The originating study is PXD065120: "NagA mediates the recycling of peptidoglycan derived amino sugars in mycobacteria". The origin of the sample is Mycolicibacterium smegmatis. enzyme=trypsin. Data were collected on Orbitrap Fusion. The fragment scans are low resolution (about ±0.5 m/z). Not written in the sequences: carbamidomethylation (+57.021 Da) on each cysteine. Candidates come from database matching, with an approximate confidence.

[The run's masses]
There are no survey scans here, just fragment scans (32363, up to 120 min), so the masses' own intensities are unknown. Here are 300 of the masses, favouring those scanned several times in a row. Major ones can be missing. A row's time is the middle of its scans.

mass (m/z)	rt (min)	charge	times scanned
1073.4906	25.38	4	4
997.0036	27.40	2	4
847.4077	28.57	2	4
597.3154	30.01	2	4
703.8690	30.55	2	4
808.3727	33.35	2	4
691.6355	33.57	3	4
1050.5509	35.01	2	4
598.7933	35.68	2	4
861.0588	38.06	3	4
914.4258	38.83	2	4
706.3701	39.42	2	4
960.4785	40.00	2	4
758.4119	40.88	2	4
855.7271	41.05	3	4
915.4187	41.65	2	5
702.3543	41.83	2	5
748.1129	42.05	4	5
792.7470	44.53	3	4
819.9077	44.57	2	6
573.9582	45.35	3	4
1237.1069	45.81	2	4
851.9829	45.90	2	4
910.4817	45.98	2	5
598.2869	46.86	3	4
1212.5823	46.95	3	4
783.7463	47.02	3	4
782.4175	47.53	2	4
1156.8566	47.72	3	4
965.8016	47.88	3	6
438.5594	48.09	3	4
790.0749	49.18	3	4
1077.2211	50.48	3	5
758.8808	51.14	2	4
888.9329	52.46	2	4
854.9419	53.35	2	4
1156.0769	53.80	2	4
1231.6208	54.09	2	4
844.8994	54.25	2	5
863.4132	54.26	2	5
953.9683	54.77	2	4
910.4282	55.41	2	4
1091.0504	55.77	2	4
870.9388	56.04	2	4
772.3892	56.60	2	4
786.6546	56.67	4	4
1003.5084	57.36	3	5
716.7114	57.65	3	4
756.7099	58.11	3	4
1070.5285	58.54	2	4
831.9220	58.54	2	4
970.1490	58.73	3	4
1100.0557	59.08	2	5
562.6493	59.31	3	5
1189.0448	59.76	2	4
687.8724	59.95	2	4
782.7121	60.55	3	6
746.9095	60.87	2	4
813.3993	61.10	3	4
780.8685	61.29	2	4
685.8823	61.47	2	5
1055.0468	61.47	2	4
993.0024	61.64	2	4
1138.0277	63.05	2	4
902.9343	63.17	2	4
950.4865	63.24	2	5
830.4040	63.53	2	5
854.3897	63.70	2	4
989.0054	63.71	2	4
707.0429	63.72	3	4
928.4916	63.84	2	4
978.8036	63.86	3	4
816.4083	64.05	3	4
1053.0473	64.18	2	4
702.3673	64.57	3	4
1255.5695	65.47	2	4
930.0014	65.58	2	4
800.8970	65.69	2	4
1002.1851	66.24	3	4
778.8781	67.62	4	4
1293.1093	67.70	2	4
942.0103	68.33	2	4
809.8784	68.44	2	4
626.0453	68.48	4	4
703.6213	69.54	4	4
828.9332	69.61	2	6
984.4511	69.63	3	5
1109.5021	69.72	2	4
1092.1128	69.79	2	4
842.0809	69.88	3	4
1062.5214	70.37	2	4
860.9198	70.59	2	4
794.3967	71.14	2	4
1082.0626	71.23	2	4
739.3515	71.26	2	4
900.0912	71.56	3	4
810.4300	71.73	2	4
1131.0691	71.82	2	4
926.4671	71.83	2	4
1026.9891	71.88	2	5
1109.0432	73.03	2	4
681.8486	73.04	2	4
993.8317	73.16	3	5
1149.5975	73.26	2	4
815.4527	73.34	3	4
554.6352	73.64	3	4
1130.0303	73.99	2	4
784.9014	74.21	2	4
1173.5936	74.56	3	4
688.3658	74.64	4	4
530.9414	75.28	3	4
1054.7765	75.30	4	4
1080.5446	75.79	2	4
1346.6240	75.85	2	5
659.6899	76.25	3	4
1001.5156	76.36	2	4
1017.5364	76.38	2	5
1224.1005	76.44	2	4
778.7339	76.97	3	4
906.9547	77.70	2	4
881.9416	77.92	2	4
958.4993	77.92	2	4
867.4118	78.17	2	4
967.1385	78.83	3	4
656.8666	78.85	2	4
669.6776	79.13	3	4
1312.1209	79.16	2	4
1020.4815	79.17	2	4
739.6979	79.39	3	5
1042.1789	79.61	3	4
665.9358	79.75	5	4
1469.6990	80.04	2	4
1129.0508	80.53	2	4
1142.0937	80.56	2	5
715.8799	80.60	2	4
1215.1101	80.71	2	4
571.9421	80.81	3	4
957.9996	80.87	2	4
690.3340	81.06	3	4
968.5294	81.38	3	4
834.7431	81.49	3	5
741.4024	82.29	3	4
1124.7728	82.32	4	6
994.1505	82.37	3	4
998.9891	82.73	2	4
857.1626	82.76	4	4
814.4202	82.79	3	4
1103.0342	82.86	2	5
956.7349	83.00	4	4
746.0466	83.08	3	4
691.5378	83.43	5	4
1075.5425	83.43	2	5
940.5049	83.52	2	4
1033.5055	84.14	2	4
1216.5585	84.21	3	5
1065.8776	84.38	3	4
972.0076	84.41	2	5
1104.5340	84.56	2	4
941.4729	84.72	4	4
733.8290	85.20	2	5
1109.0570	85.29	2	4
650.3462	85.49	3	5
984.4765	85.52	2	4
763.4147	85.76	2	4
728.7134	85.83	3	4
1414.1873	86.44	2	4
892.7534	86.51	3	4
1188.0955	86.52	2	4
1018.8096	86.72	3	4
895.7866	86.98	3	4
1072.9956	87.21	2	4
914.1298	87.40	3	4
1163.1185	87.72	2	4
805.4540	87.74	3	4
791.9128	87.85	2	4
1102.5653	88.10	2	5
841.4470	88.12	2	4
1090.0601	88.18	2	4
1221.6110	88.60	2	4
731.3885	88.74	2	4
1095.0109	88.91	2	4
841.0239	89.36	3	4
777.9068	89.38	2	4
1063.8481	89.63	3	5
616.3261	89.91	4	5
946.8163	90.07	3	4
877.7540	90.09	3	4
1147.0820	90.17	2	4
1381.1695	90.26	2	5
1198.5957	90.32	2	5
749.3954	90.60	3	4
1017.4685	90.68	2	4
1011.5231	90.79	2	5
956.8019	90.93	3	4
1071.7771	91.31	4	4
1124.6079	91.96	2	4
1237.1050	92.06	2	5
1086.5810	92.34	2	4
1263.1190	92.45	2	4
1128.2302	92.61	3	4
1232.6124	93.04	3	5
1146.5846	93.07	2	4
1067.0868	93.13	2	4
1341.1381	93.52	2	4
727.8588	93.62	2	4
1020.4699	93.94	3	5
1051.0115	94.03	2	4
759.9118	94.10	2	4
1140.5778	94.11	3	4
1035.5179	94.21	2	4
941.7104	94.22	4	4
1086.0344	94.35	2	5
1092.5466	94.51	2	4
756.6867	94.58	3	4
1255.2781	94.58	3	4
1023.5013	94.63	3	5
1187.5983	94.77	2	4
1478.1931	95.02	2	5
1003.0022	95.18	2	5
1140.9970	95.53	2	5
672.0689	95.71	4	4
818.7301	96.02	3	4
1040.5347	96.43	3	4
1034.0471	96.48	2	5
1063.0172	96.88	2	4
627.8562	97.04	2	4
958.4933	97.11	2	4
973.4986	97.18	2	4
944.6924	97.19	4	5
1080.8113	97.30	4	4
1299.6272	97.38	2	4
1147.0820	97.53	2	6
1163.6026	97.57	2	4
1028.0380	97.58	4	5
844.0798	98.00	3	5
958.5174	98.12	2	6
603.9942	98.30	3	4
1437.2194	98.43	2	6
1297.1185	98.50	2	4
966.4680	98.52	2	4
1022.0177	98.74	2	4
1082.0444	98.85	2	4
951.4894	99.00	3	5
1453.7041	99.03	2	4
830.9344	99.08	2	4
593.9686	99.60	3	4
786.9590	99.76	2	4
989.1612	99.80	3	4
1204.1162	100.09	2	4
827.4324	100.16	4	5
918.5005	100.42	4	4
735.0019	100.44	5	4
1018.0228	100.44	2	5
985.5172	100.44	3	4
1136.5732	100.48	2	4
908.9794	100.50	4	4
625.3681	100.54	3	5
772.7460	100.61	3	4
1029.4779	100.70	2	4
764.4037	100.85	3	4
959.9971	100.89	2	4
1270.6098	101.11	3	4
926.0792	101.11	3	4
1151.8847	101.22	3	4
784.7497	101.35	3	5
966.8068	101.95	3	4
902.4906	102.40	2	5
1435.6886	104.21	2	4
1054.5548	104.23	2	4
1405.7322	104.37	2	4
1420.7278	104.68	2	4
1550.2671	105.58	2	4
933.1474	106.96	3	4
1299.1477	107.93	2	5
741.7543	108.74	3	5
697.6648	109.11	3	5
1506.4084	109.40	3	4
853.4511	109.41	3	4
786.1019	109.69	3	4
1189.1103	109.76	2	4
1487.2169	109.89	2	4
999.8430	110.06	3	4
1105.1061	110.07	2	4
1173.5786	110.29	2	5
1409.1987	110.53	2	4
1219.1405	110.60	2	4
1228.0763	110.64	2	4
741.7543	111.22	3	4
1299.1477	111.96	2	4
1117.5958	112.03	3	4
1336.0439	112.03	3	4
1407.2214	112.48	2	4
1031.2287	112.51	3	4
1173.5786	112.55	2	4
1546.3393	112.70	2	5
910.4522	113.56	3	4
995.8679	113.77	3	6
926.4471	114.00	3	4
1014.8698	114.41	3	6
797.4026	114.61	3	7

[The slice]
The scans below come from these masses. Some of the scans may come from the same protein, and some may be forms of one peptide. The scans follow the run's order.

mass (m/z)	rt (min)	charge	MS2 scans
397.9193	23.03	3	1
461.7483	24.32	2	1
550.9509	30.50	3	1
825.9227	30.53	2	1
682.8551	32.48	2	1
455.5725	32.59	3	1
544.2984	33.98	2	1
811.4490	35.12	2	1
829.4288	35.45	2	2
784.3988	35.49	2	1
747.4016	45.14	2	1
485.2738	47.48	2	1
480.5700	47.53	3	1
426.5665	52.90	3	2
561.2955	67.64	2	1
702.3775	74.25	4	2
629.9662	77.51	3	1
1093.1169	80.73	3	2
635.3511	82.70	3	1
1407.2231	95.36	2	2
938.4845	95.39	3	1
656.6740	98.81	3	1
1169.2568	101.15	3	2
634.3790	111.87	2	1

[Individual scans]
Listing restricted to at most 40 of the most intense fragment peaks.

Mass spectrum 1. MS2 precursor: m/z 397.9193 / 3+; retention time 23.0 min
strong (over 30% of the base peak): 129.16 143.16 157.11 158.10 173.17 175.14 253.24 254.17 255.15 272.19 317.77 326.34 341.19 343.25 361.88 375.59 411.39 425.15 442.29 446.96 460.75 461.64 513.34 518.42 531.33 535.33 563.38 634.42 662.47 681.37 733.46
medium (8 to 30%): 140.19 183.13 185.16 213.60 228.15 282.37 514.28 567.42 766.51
Candidate peptides:
  LRRPGVAVAPR 0.99
Protein: DNA 3'-5' helicase (MSMEI_5776, I7GFW3)
Fragment assignments:
mz,ion
175.14,y1
513.34,y5
343.25,y3
425.15,b8 2+
442.29,y4
254.17,y2-H2O
272.19,y2
157.11,y1-H2O
460.75,b9 2+
514.28,y5 iso1
213.60,b3 2+
766.51,y8

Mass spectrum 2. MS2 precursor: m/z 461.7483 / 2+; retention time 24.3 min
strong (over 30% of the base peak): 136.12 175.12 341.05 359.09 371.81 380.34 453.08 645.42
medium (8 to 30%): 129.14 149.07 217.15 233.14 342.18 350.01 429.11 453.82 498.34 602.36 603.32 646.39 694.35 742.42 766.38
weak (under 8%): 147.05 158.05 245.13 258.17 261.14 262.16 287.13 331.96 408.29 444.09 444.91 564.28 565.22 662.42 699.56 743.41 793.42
Candidate peptides:
  YPFRPSR 0.99
Protein: HAD-superfamily protein hydrolase, subfamily protein IIA (MSMEG_2451, A0QV53)
Fragment assignments:
mz,ion
359.09,y3
380.34,a3 or y6 2+
453.08,parent-H2O 2+
175.12,y1
742.42,y6-NH3
233.14,a2
498.34,y4-NH3
408.29,b3
261.14,b2
743.41,y6-NH3 iso1
331.96,y5 2+
258.17,y4 2+
564.28,b4
245.13,y2-NH3
158.05,y1-NH3
662.42,y5

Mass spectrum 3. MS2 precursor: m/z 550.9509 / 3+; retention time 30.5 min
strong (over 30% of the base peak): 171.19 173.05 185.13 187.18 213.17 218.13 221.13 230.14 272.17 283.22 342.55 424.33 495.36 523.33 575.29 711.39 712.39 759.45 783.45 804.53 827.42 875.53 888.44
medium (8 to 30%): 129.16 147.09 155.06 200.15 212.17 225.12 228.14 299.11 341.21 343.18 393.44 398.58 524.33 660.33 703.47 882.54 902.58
Candidate peptides:
  RPVAVMGLDSDTHPR 0.90
Protein: DNA 3'-5' helicase (MSMEI_5776, I7GFW3)
Fragment assignments:
mz,ion
711.39,b7
272.17,y2
712.39,y6
523.33,b5
827.42,y7
424.33,b4
129.16,a1
524.33,b5 iso1

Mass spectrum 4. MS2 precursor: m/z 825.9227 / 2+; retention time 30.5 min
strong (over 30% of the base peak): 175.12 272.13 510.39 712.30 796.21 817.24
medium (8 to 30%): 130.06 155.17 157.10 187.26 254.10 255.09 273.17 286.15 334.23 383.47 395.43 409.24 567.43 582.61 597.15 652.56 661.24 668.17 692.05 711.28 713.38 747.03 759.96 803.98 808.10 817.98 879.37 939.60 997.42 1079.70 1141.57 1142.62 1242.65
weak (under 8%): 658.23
Same neutral mass as scan 3, in a different charge state and at about the same time. Recurring here: that scan's b7, y2 and y6.
Candidate peptides:
  RPVAVMGLDSDTHPR 0.99
Protein: DNA 3'-5' helicase (MSMEI_5776, I7GFW3)
Fragment assignments:
mz,ion
817.24,parent-H2O 2+
712.30,y6
272.13,y2
510.39,y4
175.12,y1
1141.57,b11
939.60,b9
157.10,y1-H2O
711.28,b7
409.24,y3
713.38,y6 iso1
255.09,y2-NH3
254.10,b2
1242.65,b12
997.42,y9

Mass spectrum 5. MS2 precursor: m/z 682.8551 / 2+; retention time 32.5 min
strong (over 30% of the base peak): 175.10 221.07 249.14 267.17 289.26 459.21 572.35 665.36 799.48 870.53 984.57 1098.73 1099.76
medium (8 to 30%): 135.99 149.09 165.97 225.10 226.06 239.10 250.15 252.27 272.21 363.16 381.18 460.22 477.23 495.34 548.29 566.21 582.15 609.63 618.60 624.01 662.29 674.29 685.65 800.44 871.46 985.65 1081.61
Candidate peptides:
  EHNNANLIGIGGR 0.99
Protein: Ribose-5-phosphate isomerase B (MSMEI_4566, I7FQK1)
Fragment assignments:
mz,ion
1098.73,y11
459.21,y5
267.17,b2
249.14,b2-H2O
984.57,y10
799.48,y8
572.35,y6
1099.76,y11 iso1
289.26,y3
870.53,y9
175.10,y1
618.60,y12 2+
381.18,b3
662.29,b6-H2O
363.16,b3-H2O
477.23,b4-H2O
239.10,a2
1081.61,y11-NH3
985.65,y10 iso1
272.21,y3-NH3
800.44,y8 iso1
548.29,b5-H2O
566.21,b5
871.46,y9 iso1
460.22,y5 iso1
495.34,b4

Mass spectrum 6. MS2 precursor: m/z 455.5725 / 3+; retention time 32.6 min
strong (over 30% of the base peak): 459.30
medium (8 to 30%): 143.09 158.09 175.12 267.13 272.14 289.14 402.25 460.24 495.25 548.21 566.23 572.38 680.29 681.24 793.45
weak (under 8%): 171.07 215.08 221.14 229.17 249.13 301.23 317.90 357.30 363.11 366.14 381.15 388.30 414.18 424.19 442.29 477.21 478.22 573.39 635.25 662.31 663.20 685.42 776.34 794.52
Same neutral mass as scan 5, in a different charge state and at about the same time. Shared peaks include that scan's b2, b3, b4, b5, y1, y3, y5 and y6.
Candidate peptides:
  EHNNANLIGIGGR 0.99
Protein: Ribose-5-phosphate isomerase B (MSMEI_4566, I7FQK1)
Fragment assignments:
mz,ion
459.30,y5
680.29,b6
460.24,y5 iso1
572.38,y6
289.14,y3
272.14,y3-NH3
175.12,y1
158.09,y1-NH3
793.45,b7
566.23,b5
495.25,b4
402.25,y4
267.13,b2
548.21,b5-H2O
681.24,b6 iso1
442.29,y5-NH3
776.34,b7-NH3
662.31,b6-H2O
381.15,b3
249.13,b2-H2O
477.21,b4-H2O
363.11,b3-H2O
573.39,y6 iso1
685.42,y7
794.52,b7 iso1

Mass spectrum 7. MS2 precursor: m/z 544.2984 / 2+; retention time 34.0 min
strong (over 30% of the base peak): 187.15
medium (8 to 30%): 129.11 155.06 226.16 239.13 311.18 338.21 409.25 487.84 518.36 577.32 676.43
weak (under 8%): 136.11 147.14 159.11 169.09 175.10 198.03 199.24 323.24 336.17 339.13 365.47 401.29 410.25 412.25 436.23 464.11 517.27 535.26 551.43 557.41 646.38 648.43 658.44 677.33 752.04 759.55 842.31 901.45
Candidate peptides:
  THVAPAVPGAPA 0.99
Protein: Ribose-5-phosphate isomerase B (MSMEI_4566, I7FQK1)
Fragment assignments:
mz,ion
187.15,y2
409.25,b4
338.21,b3
676.43,b7
239.13,b2
577.32,b6
412.25,y5
658.44,b7-H2O
648.43,a7
901.45,b10
169.09,y2-H2O
677.33,b7 iso1
410.25,b4 iso1

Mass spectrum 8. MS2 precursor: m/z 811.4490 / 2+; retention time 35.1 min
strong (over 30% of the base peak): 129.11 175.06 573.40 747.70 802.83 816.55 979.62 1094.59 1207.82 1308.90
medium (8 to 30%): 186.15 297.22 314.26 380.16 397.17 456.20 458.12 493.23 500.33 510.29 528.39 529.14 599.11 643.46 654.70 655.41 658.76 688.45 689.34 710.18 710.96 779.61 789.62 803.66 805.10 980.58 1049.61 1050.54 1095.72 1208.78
Candidate peptides:
  KGQTIDYKDTALLR 0.99
Protein: Small ribosomal subunit protein bS18B (rpsR2, A0R7F7)
Fragment assignments:
mz,ion
573.40,y5
1094.59,y9
747.70,y13 2+
802.83,parent-H2O 2+
979.62,y8
1308.90,y11
1207.82,y10
816.55,y7
175.06,y1
688.45,y6
1095.72,y9 iso1
710.18,y12-H2O 2+
643.46,b6
297.22,b3-NH3
186.15,b2
528.39,b5
1049.61,b9
980.58,y8 iso1
397.17,b4-H2O
314.26,b3
1208.78,y10 iso1
500.33,a5
689.34,y6 iso1
510.29,b5-H2O

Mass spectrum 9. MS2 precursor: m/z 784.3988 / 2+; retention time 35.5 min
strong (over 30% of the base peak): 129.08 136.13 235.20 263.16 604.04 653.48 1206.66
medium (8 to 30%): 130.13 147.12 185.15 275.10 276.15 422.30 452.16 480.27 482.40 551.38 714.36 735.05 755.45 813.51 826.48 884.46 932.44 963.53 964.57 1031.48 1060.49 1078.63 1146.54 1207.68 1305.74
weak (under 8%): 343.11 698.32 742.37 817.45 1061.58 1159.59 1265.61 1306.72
Candidate peptides:
  VYVGADHAGFEFKK 0.99
Protein: Ribose-5-phosphate isomerase B (MSMEI_4566, I7FQK1)
Fragment assignments:
mz,ion
235.20,a2
263.16,b2
129.08,y1-H2O
136.13,Imm-Y
653.48,y12 2+
604.04,y11 2+
1206.66,y11
963.53,y8
1305.74,y12
275.10,y2
147.12,y1
755.45,y6
735.05,y13 2+
826.48,y7
551.38,y4
422.30,y3
1146.54,b11
1078.63,y9
714.36,a7
1207.68,y11 iso1
813.51,b8
482.40,y8 2+
1060.49,y9-H2O
964.57,y8 iso1
742.37,b7
1265.61,a12
1306.72,y12 iso1
698.32,y5

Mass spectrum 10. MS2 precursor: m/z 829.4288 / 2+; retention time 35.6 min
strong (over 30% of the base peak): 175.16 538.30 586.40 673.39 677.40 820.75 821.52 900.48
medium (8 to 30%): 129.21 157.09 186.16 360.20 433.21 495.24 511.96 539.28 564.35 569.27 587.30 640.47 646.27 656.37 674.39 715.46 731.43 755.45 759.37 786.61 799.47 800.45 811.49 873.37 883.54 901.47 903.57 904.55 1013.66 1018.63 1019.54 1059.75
Candidate peptides:
  RPTAVDDATLAATAER 0.90
Protein: DNA 3'-5' helicase (MSMEI_5776, I7GFW3)
Fragment assignments:
mz,ion
820.75,parent-H2O 2+
175.16,y1
903.57,y9
755.45,b7
157.09,y1-H2O
640.47,b6
1018.63,y10
731.43,y7
129.21,a1
904.55,y9 iso1

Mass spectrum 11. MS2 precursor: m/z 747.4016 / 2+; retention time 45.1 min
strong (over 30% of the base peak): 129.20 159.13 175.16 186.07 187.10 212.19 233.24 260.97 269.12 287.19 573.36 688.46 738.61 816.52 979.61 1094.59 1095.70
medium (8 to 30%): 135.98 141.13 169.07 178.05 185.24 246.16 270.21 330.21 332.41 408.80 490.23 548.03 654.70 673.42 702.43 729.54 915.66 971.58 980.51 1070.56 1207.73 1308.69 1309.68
Compared with scan 8, the neutral mass is about 128.09 Da lighter. Recurring here: scan 8's y1, y5, y6, y7, y8, y9, y10 and y11. Moved by the same mass: that scan's b3 to 186.07 (b2 here).
Candidate peptides:
  GQTIDYKDTALLR 0.99
Protein: Small ribosomal subunit protein bS18B (rpsR2, A0R7F7)
Fragment assignments:
mz,ion
1094.59,y9
979.61,y8
573.36,y5
186.07,b2
287.19,b3
816.52,y7
738.61,parent-H2O 2+
688.46,y6
175.16,y1
269.12,b3-H2O
1095.70,y9 iso1
1207.73,y10
169.07,b2-NH3
1308.69,y11
548.03,y9 2+
1309.68,y11 iso1
490.23,y8 2+
980.51,y8 iso1
408.80,y7 2+
135.98,Imm-Y

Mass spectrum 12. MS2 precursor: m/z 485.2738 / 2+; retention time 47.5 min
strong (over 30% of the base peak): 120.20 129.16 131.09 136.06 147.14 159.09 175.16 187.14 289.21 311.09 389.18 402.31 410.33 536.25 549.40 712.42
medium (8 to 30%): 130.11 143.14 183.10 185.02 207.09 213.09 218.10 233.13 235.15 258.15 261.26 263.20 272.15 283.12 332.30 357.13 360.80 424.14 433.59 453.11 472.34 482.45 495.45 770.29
Candidate peptides:
  SAVYFIAAK 0.99
Protein: DNA 3'-5' helicase (MSMEI_5776, I7GFW3)
Fragment assignments:
mz,ion
131.09,a2
159.09,b2
712.42,y6
289.21,y3
136.06,Imm-Y
549.40,y5
129.16,y1-H2O
402.31,y4
147.14,y1
120.20,Imm-F
218.10,y2
258.15,b3
272.15,y3-NH3

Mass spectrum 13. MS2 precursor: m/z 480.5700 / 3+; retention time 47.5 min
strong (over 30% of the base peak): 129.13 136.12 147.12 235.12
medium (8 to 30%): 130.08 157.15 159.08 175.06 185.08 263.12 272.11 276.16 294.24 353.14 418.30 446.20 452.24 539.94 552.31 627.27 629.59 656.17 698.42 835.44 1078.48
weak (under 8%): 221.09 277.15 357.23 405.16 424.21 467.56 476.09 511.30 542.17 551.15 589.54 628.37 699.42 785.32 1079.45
Against scan 9, the neutral mass is about 128.09 Da lighter. Recurring here: that scan's b2 and y1. Shifted by that mass, divided by the ion's charge: that scan's y3 to 294.24 (y2 here), y6 to 627.27 (y5 here), y7 to 698.42 (y6 here), y8 to 835.44 (y7 here), y8 2+ to 418.30 (y7 2+ here).
Candidate peptides:
  VYVGADHAGFEFK 0.99
Protein: Ribose-5-phosphate isomerase B (MSMEI_4566, I7FQK1)
Fragment assignments:
mz,ion
136.12,Imm-Y
235.12,a2
129.13,y1-H2O
147.12,y1
294.24,y2
418.30,y7 2+
698.42,y6
263.12,b2
552.31,y4-H2O
835.44,y7
627.27,y5
539.94,y10 2+
1078.48,y10
276.16,y2-H2O
699.42,y6 iso1
589.54,y11 2+
405.16,y3-H2O
511.30,y9 2+

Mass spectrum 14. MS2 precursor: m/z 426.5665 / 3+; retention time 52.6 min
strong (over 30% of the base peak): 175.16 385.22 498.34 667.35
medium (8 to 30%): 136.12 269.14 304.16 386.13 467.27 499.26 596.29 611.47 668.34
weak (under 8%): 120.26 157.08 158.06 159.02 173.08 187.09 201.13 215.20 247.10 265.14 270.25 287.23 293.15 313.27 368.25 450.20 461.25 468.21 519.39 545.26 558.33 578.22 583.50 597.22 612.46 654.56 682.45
Candidate peptides:
  RIDILAEYER 0.99
Protein: Ribose-5-phosphate isomerase B (MSMEI_4566, I7FQK1)
Fragment assignments:
mz,ion
385.22,b3
498.34,b4
667.35,y5
175.16,y1
467.27,y3
596.29,y4
386.13,b3 iso1
611.47,b5
136.12,Imm-Y
499.26,b4 iso1
668.34,y5 iso1
304.16,y2
468.21,y3 iso1
612.46,b5 iso1
368.25,b3-NH3
682.45,b6
450.20,y3-NH3
597.22,y4 iso1

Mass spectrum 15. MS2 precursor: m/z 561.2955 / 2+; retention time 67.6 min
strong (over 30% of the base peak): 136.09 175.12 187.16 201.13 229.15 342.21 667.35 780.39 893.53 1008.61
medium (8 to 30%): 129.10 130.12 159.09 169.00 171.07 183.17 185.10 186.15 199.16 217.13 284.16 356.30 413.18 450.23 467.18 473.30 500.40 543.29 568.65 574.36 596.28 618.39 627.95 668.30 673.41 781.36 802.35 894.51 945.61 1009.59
Compared with scan 14, this peptide measures about 156.10 Da lighter. Recurring here: that scan's y1, y3, y4 and y5. Moved by the same mass: scan 14's b3 to 229.15 (b2 here), b4 to 342.21 (b3 here).
Candidate peptides:
  IDILAEYER 0.99
Protein: Ribose-5-phosphate isomerase B (MSMEI_4566, I7FQK1)
Fragment assignments:
mz,ion
667.35,y5
780.39,y6
229.15,b2
175.12,y1
1008.61,y8
201.13,a2
893.53,y7
342.21,b3
136.09,Imm-Y
467.18,y3
596.28,y4
781.36,y6 iso1
894.51,y7 iso1
668.30,y5 iso1
1009.59,y8 iso1
450.23,y3-NH3

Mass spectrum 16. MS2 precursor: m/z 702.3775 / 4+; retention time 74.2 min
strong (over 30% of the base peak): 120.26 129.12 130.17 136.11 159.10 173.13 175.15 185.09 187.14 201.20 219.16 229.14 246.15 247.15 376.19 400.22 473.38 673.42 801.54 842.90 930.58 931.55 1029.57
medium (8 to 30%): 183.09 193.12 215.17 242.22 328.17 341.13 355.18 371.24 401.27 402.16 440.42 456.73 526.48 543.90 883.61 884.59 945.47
Candidate peptides:
  TVADPGSLGIVLGGSGNGEQIAANKVPGAR at M+1 0.60
Protein: Ribose-5-phosphate isomerase B (MSMEI_4566, I7FQK1), if the peptide is right
Fragment assignments:
mz,ion
201.20,b2
173.13,a2
400.22,y4
175.15,y1
246.15,y2
371.24,y7 2+ or b8 2+
183.09,b2-H2O
883.61,y9

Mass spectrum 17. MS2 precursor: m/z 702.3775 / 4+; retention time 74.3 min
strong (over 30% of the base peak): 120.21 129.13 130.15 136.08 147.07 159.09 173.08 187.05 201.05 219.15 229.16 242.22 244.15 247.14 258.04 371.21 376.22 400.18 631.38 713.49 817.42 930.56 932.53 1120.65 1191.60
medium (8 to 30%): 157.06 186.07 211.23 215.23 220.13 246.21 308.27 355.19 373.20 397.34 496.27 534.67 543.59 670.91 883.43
Candidate peptides:
  TVADPGSLGIVLGGSGNGEQIAANKVPGAR at M+1 0.60
Protein: Ribose-5-phosphate isomerase B (MSMEI_4566, I7FQK1), if the peptide is right
Fragment assignments:
mz,ion
173.08,a2
400.18,y4
201.05,b2
371.21,y7 2+ or b8 2+
244.15,a3
883.43,y9
246.21,y2
157.06,y1-H2O

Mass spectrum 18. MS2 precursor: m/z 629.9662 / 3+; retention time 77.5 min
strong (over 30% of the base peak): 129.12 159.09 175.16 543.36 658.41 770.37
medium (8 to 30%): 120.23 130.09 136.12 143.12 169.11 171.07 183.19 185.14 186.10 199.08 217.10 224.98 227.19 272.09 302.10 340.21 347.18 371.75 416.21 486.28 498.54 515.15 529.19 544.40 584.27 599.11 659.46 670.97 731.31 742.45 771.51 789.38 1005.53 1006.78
Candidate peptides:
  SHAQCWLTDMDGVLVR 0.99
Protein: HAD-superfamily protein hydrolase, subfamily protein IIA (MSMEG_2451, A0QV53)
Fragment assignments:
mz,ion
543.36,y5
159.09,Imm-W
175.16,y1
658.41,y6
770.37,b6
1005.53,y9
584.27,b5
544.40,y5 iso1
789.38,y7
486.28,y4
742.45,b13-H2O 2+
224.98,b2
659.46,y6 iso1
771.51,b6 iso1

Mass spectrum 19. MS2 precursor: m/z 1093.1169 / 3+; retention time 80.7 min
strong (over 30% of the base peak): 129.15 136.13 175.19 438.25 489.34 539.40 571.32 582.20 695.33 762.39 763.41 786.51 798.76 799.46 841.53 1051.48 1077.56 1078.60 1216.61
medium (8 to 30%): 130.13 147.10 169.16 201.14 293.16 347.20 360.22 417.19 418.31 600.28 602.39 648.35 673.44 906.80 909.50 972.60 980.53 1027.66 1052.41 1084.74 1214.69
Candidate peptides:
  NGHEPIDCGAYEYDADDDYPAFCIAAAEK 0.99
Protein: Ribose-5-phosphate isomerase B (MSMEI_4566, I7FQK1)
Fragment assignments:
mz,ion
136.13,Imm-Y
1077.56,y10
1078.60,y10 iso1
438.25,b4
539.40,y10 2+
489.34,y5
129.15,y1-H2O
1051.48,b10
763.41,b7
762.39,y7
347.20,y3
418.31,y4
980.53,y9
147.10,y1
909.50,y8
1214.69,b11
1052.41,b10 iso1
648.35,b6
602.39,y6

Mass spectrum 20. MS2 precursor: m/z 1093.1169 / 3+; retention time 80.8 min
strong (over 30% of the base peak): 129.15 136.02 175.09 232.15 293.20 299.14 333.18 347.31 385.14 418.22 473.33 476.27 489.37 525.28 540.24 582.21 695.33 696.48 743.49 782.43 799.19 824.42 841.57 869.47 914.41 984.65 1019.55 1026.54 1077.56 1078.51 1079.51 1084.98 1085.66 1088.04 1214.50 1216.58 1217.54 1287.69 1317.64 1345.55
The same precursor as scan 19 and at about the same time. The peaks in common include scan 19's b11, y3, y4, y5 and y10.
Candidate peptides:
  NGHEPIDCGAYEYDADDDYPAFCIAAAEK 0.60
Protein: Ribose-5-phosphate isomerase B (MSMEI_4566, I7FQK1), if the peptide is right
Fragment assignments:
mz,ion
1077.56,y10
136.02,Imm-Y
1078.51,y10 iso1
129.15,y1-H2O
418.22,y4
347.31,y3
1214.50,b11
1019.55,b18 2+
489.37,y5

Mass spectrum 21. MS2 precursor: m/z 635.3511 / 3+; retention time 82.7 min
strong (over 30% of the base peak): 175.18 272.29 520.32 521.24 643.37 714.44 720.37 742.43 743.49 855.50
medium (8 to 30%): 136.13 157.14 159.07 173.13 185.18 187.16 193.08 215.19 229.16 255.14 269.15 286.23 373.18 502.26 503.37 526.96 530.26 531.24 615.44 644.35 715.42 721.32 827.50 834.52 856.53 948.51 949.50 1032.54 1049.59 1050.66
Candidate peptides:
  ERPFLVLTNNSIFTPR 0.99
Protein: HAD-superfamily protein hydrolase, subfamily protein IIA (MSMEG_2451, A0QV53)
Fragment assignments:
mz,ion
520.32,y4
742.43,b6
643.37,b5
272.29,y2
743.49,b6 iso1
720.37,y6
714.44,a6
855.50,b7
521.24,y4 iso1
175.18,y1
644.35,b5 iso1
834.52,y7
255.14,y2-NH3
373.18,y3
827.50,a7
530.26,b4
948.51,y8
615.44,y5-H2O or a5
269.15,b2-NH3
502.26,y4-H2O or a4
1049.59,y9
856.53,b7 iso1
187.16,y3 2+
286.23,b2
1032.54,y9-NH3
721.32,y6 iso1
1050.66,y9 iso1
949.50,y8 iso1
526.96,b9-H2O 2+
157.14,y1-H2O

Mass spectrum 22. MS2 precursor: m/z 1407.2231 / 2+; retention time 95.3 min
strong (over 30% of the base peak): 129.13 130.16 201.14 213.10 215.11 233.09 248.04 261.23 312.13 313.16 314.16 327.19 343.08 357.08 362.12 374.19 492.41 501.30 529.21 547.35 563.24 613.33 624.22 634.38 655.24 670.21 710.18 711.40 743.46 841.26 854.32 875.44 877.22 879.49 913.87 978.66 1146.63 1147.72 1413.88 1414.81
Candidate peptides:
  FIATNPDVTGPSAEGPLPATGSVAAMITK 0.90
Protein: HAD-superfamily protein hydrolase, subfamily protein IIA (MSMEG_2451, A0QV53)
Fragment assignments:
mz,ion
261.23,b2
1146.63,y12
492.41,y4
563.24,y5
233.09,a2
1147.72,y12 iso1
248.04,y2
129.13,y1-H2O
978.66,y10 or y21 2+
529.21,b5-H2O
634.38,y6
547.35,b5
1413.88,y15

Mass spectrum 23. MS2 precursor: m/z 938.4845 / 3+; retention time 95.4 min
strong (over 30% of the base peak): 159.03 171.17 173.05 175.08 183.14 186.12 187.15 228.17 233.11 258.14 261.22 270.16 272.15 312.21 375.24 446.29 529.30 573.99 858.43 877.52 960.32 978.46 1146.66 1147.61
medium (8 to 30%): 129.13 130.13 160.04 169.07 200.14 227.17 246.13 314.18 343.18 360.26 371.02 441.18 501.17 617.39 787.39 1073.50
Candidate peptides:
  FIATNPDVTGPSAEGPLPATGSVAAMITK 0.60
Protein: HAD-superfamily protein hydrolase, subfamily protein IIA (MSMEG_2451, A0QV53), if the peptide is right
Fragment assignments:
mz,ion
1146.66,y12
978.46,y21 2+ or y10
573.99,y12 2+
261.22,b2
877.52,y9
1147.61,y12 iso1
233.11,a2
858.43,b8
529.30,b5-H2O
129.13,y1-H2O
343.18,y3-H2O
314.18,b3-H2O
617.39,y6-NH3

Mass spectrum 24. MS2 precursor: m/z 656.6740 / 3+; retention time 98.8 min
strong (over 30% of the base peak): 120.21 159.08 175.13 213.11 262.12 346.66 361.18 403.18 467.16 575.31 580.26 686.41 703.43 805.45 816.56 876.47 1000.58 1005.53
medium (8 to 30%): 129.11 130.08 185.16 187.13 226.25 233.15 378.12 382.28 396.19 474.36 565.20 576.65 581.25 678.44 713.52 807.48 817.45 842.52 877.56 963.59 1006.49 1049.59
Candidate peptides:
  EEHALPGAAEFLQTLVDK 0.99
Protein: HAD-superfamily protein hydrolase, subfamily protein IIA (MSMEG_2451, A0QV53)
Fragment assignments:
mz,ion
580.26,b5
467.16,b4
1005.53,b10
816.56,y7
703.43,y6
361.18,y3
120.21,Imm-F
805.45,b8
262.12,y2
403.18,b8 2+
876.47,b9
575.31,y5
576.65,b11 2+
581.25,b5 iso1
130.08,y1-NH3 or b2 2+
963.59,y8
129.11,y1-H2O
378.12,b3-H2O
817.45,y7 iso1
396.19,b3
877.56,b9 iso1
474.36,y4
1006.49,b10 iso1

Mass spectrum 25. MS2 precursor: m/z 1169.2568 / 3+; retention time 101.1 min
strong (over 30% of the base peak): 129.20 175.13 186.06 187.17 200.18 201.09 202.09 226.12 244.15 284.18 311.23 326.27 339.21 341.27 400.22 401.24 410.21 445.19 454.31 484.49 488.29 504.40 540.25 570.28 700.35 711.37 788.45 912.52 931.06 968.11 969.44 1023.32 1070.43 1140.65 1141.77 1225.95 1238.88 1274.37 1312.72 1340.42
Candidate peptides:
  AATINSGNVTEWDTIHQQVGAGDLDVLLVSPER 0.90
Protein: DNA 3'-5' helicase (MSMEI_5776, I7GFW3)
Fragment assignments:
mz,ion
244.15,b3
488.29,y4
175.13,y1
401.24,y3
1140.65,y10
1312.72,y12
700.35,y6
912.52,y8

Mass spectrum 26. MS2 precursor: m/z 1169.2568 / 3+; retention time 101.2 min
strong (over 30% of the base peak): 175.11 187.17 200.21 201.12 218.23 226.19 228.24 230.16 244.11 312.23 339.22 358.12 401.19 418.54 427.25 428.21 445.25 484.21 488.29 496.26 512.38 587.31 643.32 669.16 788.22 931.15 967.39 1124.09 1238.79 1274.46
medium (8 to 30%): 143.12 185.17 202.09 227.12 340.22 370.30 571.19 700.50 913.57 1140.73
Same precursor as scan 25 and at about the same time. Shared peaks include that scan's b3, y1, y3, y4, y6 and y10.
Candidate peptides:
  AATINSGNVTEWDTIHQQVGAGDLDVLLVSPER 0.90
Protein: DNA 3'-5' helicase (MSMEI_5776, I7GFW3)
Fragment assignments:
mz,ion
244.11,b3
488.29,y4
175.11,y1
339.22,b4-H2O
967.39,y18 2+
587.31,y5
401.19,y3
700.50,y6
143.12,b2
1140.73,y10

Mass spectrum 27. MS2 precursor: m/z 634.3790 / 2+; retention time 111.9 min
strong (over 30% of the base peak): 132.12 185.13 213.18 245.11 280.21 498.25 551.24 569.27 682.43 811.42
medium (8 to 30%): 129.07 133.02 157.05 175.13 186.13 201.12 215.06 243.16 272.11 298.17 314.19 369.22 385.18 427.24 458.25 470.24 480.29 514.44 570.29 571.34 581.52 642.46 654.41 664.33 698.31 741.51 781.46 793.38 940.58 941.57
Candidate peptides:
  VLPSIAEAIELI 0.90
Protein: HAD-superfamily protein hydrolase, subfamily protein IIA (MSMEG_2451, A0QV53)
Fragment assignments:
mz,ion
185.13,a2
132.12,y1
245.11,y2
213.18,b2
369.22,a4
781.46,b8
940.58,y9-H2O
581.52,b6

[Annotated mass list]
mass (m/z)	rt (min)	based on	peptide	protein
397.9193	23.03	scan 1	LRRPGVAVAPR	DNA 3'-5' helicase (I7GFW3)
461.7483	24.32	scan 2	YPFRPSR	HAD-superfamily protein hydrolase, subfamily protein IIA (A0QV53)
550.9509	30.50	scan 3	RPVAVMGLDSDTHPR	DNA 3'-5' helicase (I7GFW3)
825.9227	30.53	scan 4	RPVAVMGLDSDTHPR	DNA 3'-5' helicase (I7GFW3)
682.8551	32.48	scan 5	EHNNANLIGIGGR	Ribose-5-phosphate isomerase B (I7FQK1)
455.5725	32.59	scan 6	EHNNANLIGIGGR	Ribose-5-phosphate isomerase B (I7FQK1)
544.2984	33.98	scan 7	THVAPAVPGAPA	Ribose-5-phosphate isomerase B (I7FQK1)
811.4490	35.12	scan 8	KGQTIDYKDTALLR	rpsR2
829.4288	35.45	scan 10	RPTAVDDATLAATAER	DNA 3'-5' helicase (I7GFW3)
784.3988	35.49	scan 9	VYVGADHAGFEFKK	Ribose-5-phosphate isomerase B (I7FQK1)
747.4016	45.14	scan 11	GQTIDYKDTALLR	rpsR2
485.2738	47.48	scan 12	SAVYFIAAK	DNA 3'-5' helicase (I7GFW3)
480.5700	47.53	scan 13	VYVGADHAGFEFK	Ribose-5-phosphate isomerase B (I7FQK1)
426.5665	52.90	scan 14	RIDILAEYER	Ribose-5-phosphate isomerase B (I7FQK1)
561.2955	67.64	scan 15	IDILAEYER	Ribose-5-phosphate isomerase B (I7FQK1)
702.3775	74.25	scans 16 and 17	TVADPGSLGIVLGGSGNGEQIAANKVPGAR at M+1 (uncertain)	Ribose-5-phosphate isomerase B (I7FQK1), if the peptide is right
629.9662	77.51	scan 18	SHAQCWLTDMDGVLVR	HAD-superfamily protein hydrolase, subfamily protein IIA (A0QV53)
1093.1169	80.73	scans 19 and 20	NGHEPIDCGAYEYDADDDYPAFCIAAAEK	Ribose-5-phosphate isomerase B (I7FQK1)
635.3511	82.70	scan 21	ERPFLVLTNNSIFTPR	HAD-superfamily protein hydrolase, subfamily protein IIA (A0QV53)
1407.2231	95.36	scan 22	FIATNPDVTGPSAEGPLPATGSVAAMITK	HAD-superfamily protein hydrolase, subfamily protein IIA (A0QV53)
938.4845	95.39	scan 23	FIATNPDVTGPSAEGPLPATGSVAAMITK (uncertain)	HAD-superfamily protein hydrolase, subfamily protein IIA (A0QV53), if the peptide is right
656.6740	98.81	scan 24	EEHALPGAAEFLQTLVDK	HAD-superfamily protein hydrolase, subfamily protein IIA (A0QV53)
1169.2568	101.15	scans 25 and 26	AATINSGNVTEWDTIHQQVGAGDLDVLLVSPER	DNA 3'-5' helicase (I7GFW3)
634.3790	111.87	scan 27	VLPSIAEAIELI	HAD-superfamily protein hydrolase, subfamily protein IIA (A0QV53)

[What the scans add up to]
- Scans 1, 3, 4, 10, 12, 25 and 26: 5 peptides of DNA 3'-5' helicase (MSMEI_5776, I7GFW3). These scans cover residues 50-58, 92-124, 486-512 and 583-597 of its 691 residues.
- Scans 2, 18, 21, 22, 24 and 27: 6 peptides of HAD-superfamily protein hydrolase, subfamily protein IIA (MSMEG_2451, A0QV53). These scans cover residues 4-53, 144-172 and 240-258 of its 258 residues. Scan 23 may belong here too.
- Scans 5, 6, 7, 9, 13, 14, 15 and 19: 7 peptides of Ribose-5-phosphate isomerase B (MSMEI_4566, I7FQK1). These scans cover residues 3-16, 25-53, 98-110 and 138-159 of its 159 residues. Scans 16, 17 and 20 may belong here too.
- Scans 8 and 11: 2 peptides of Small ribosomal subunit protein bS18B (rpsR2, A0R7F7). These scans cover residues 26-39 of its 84 residues.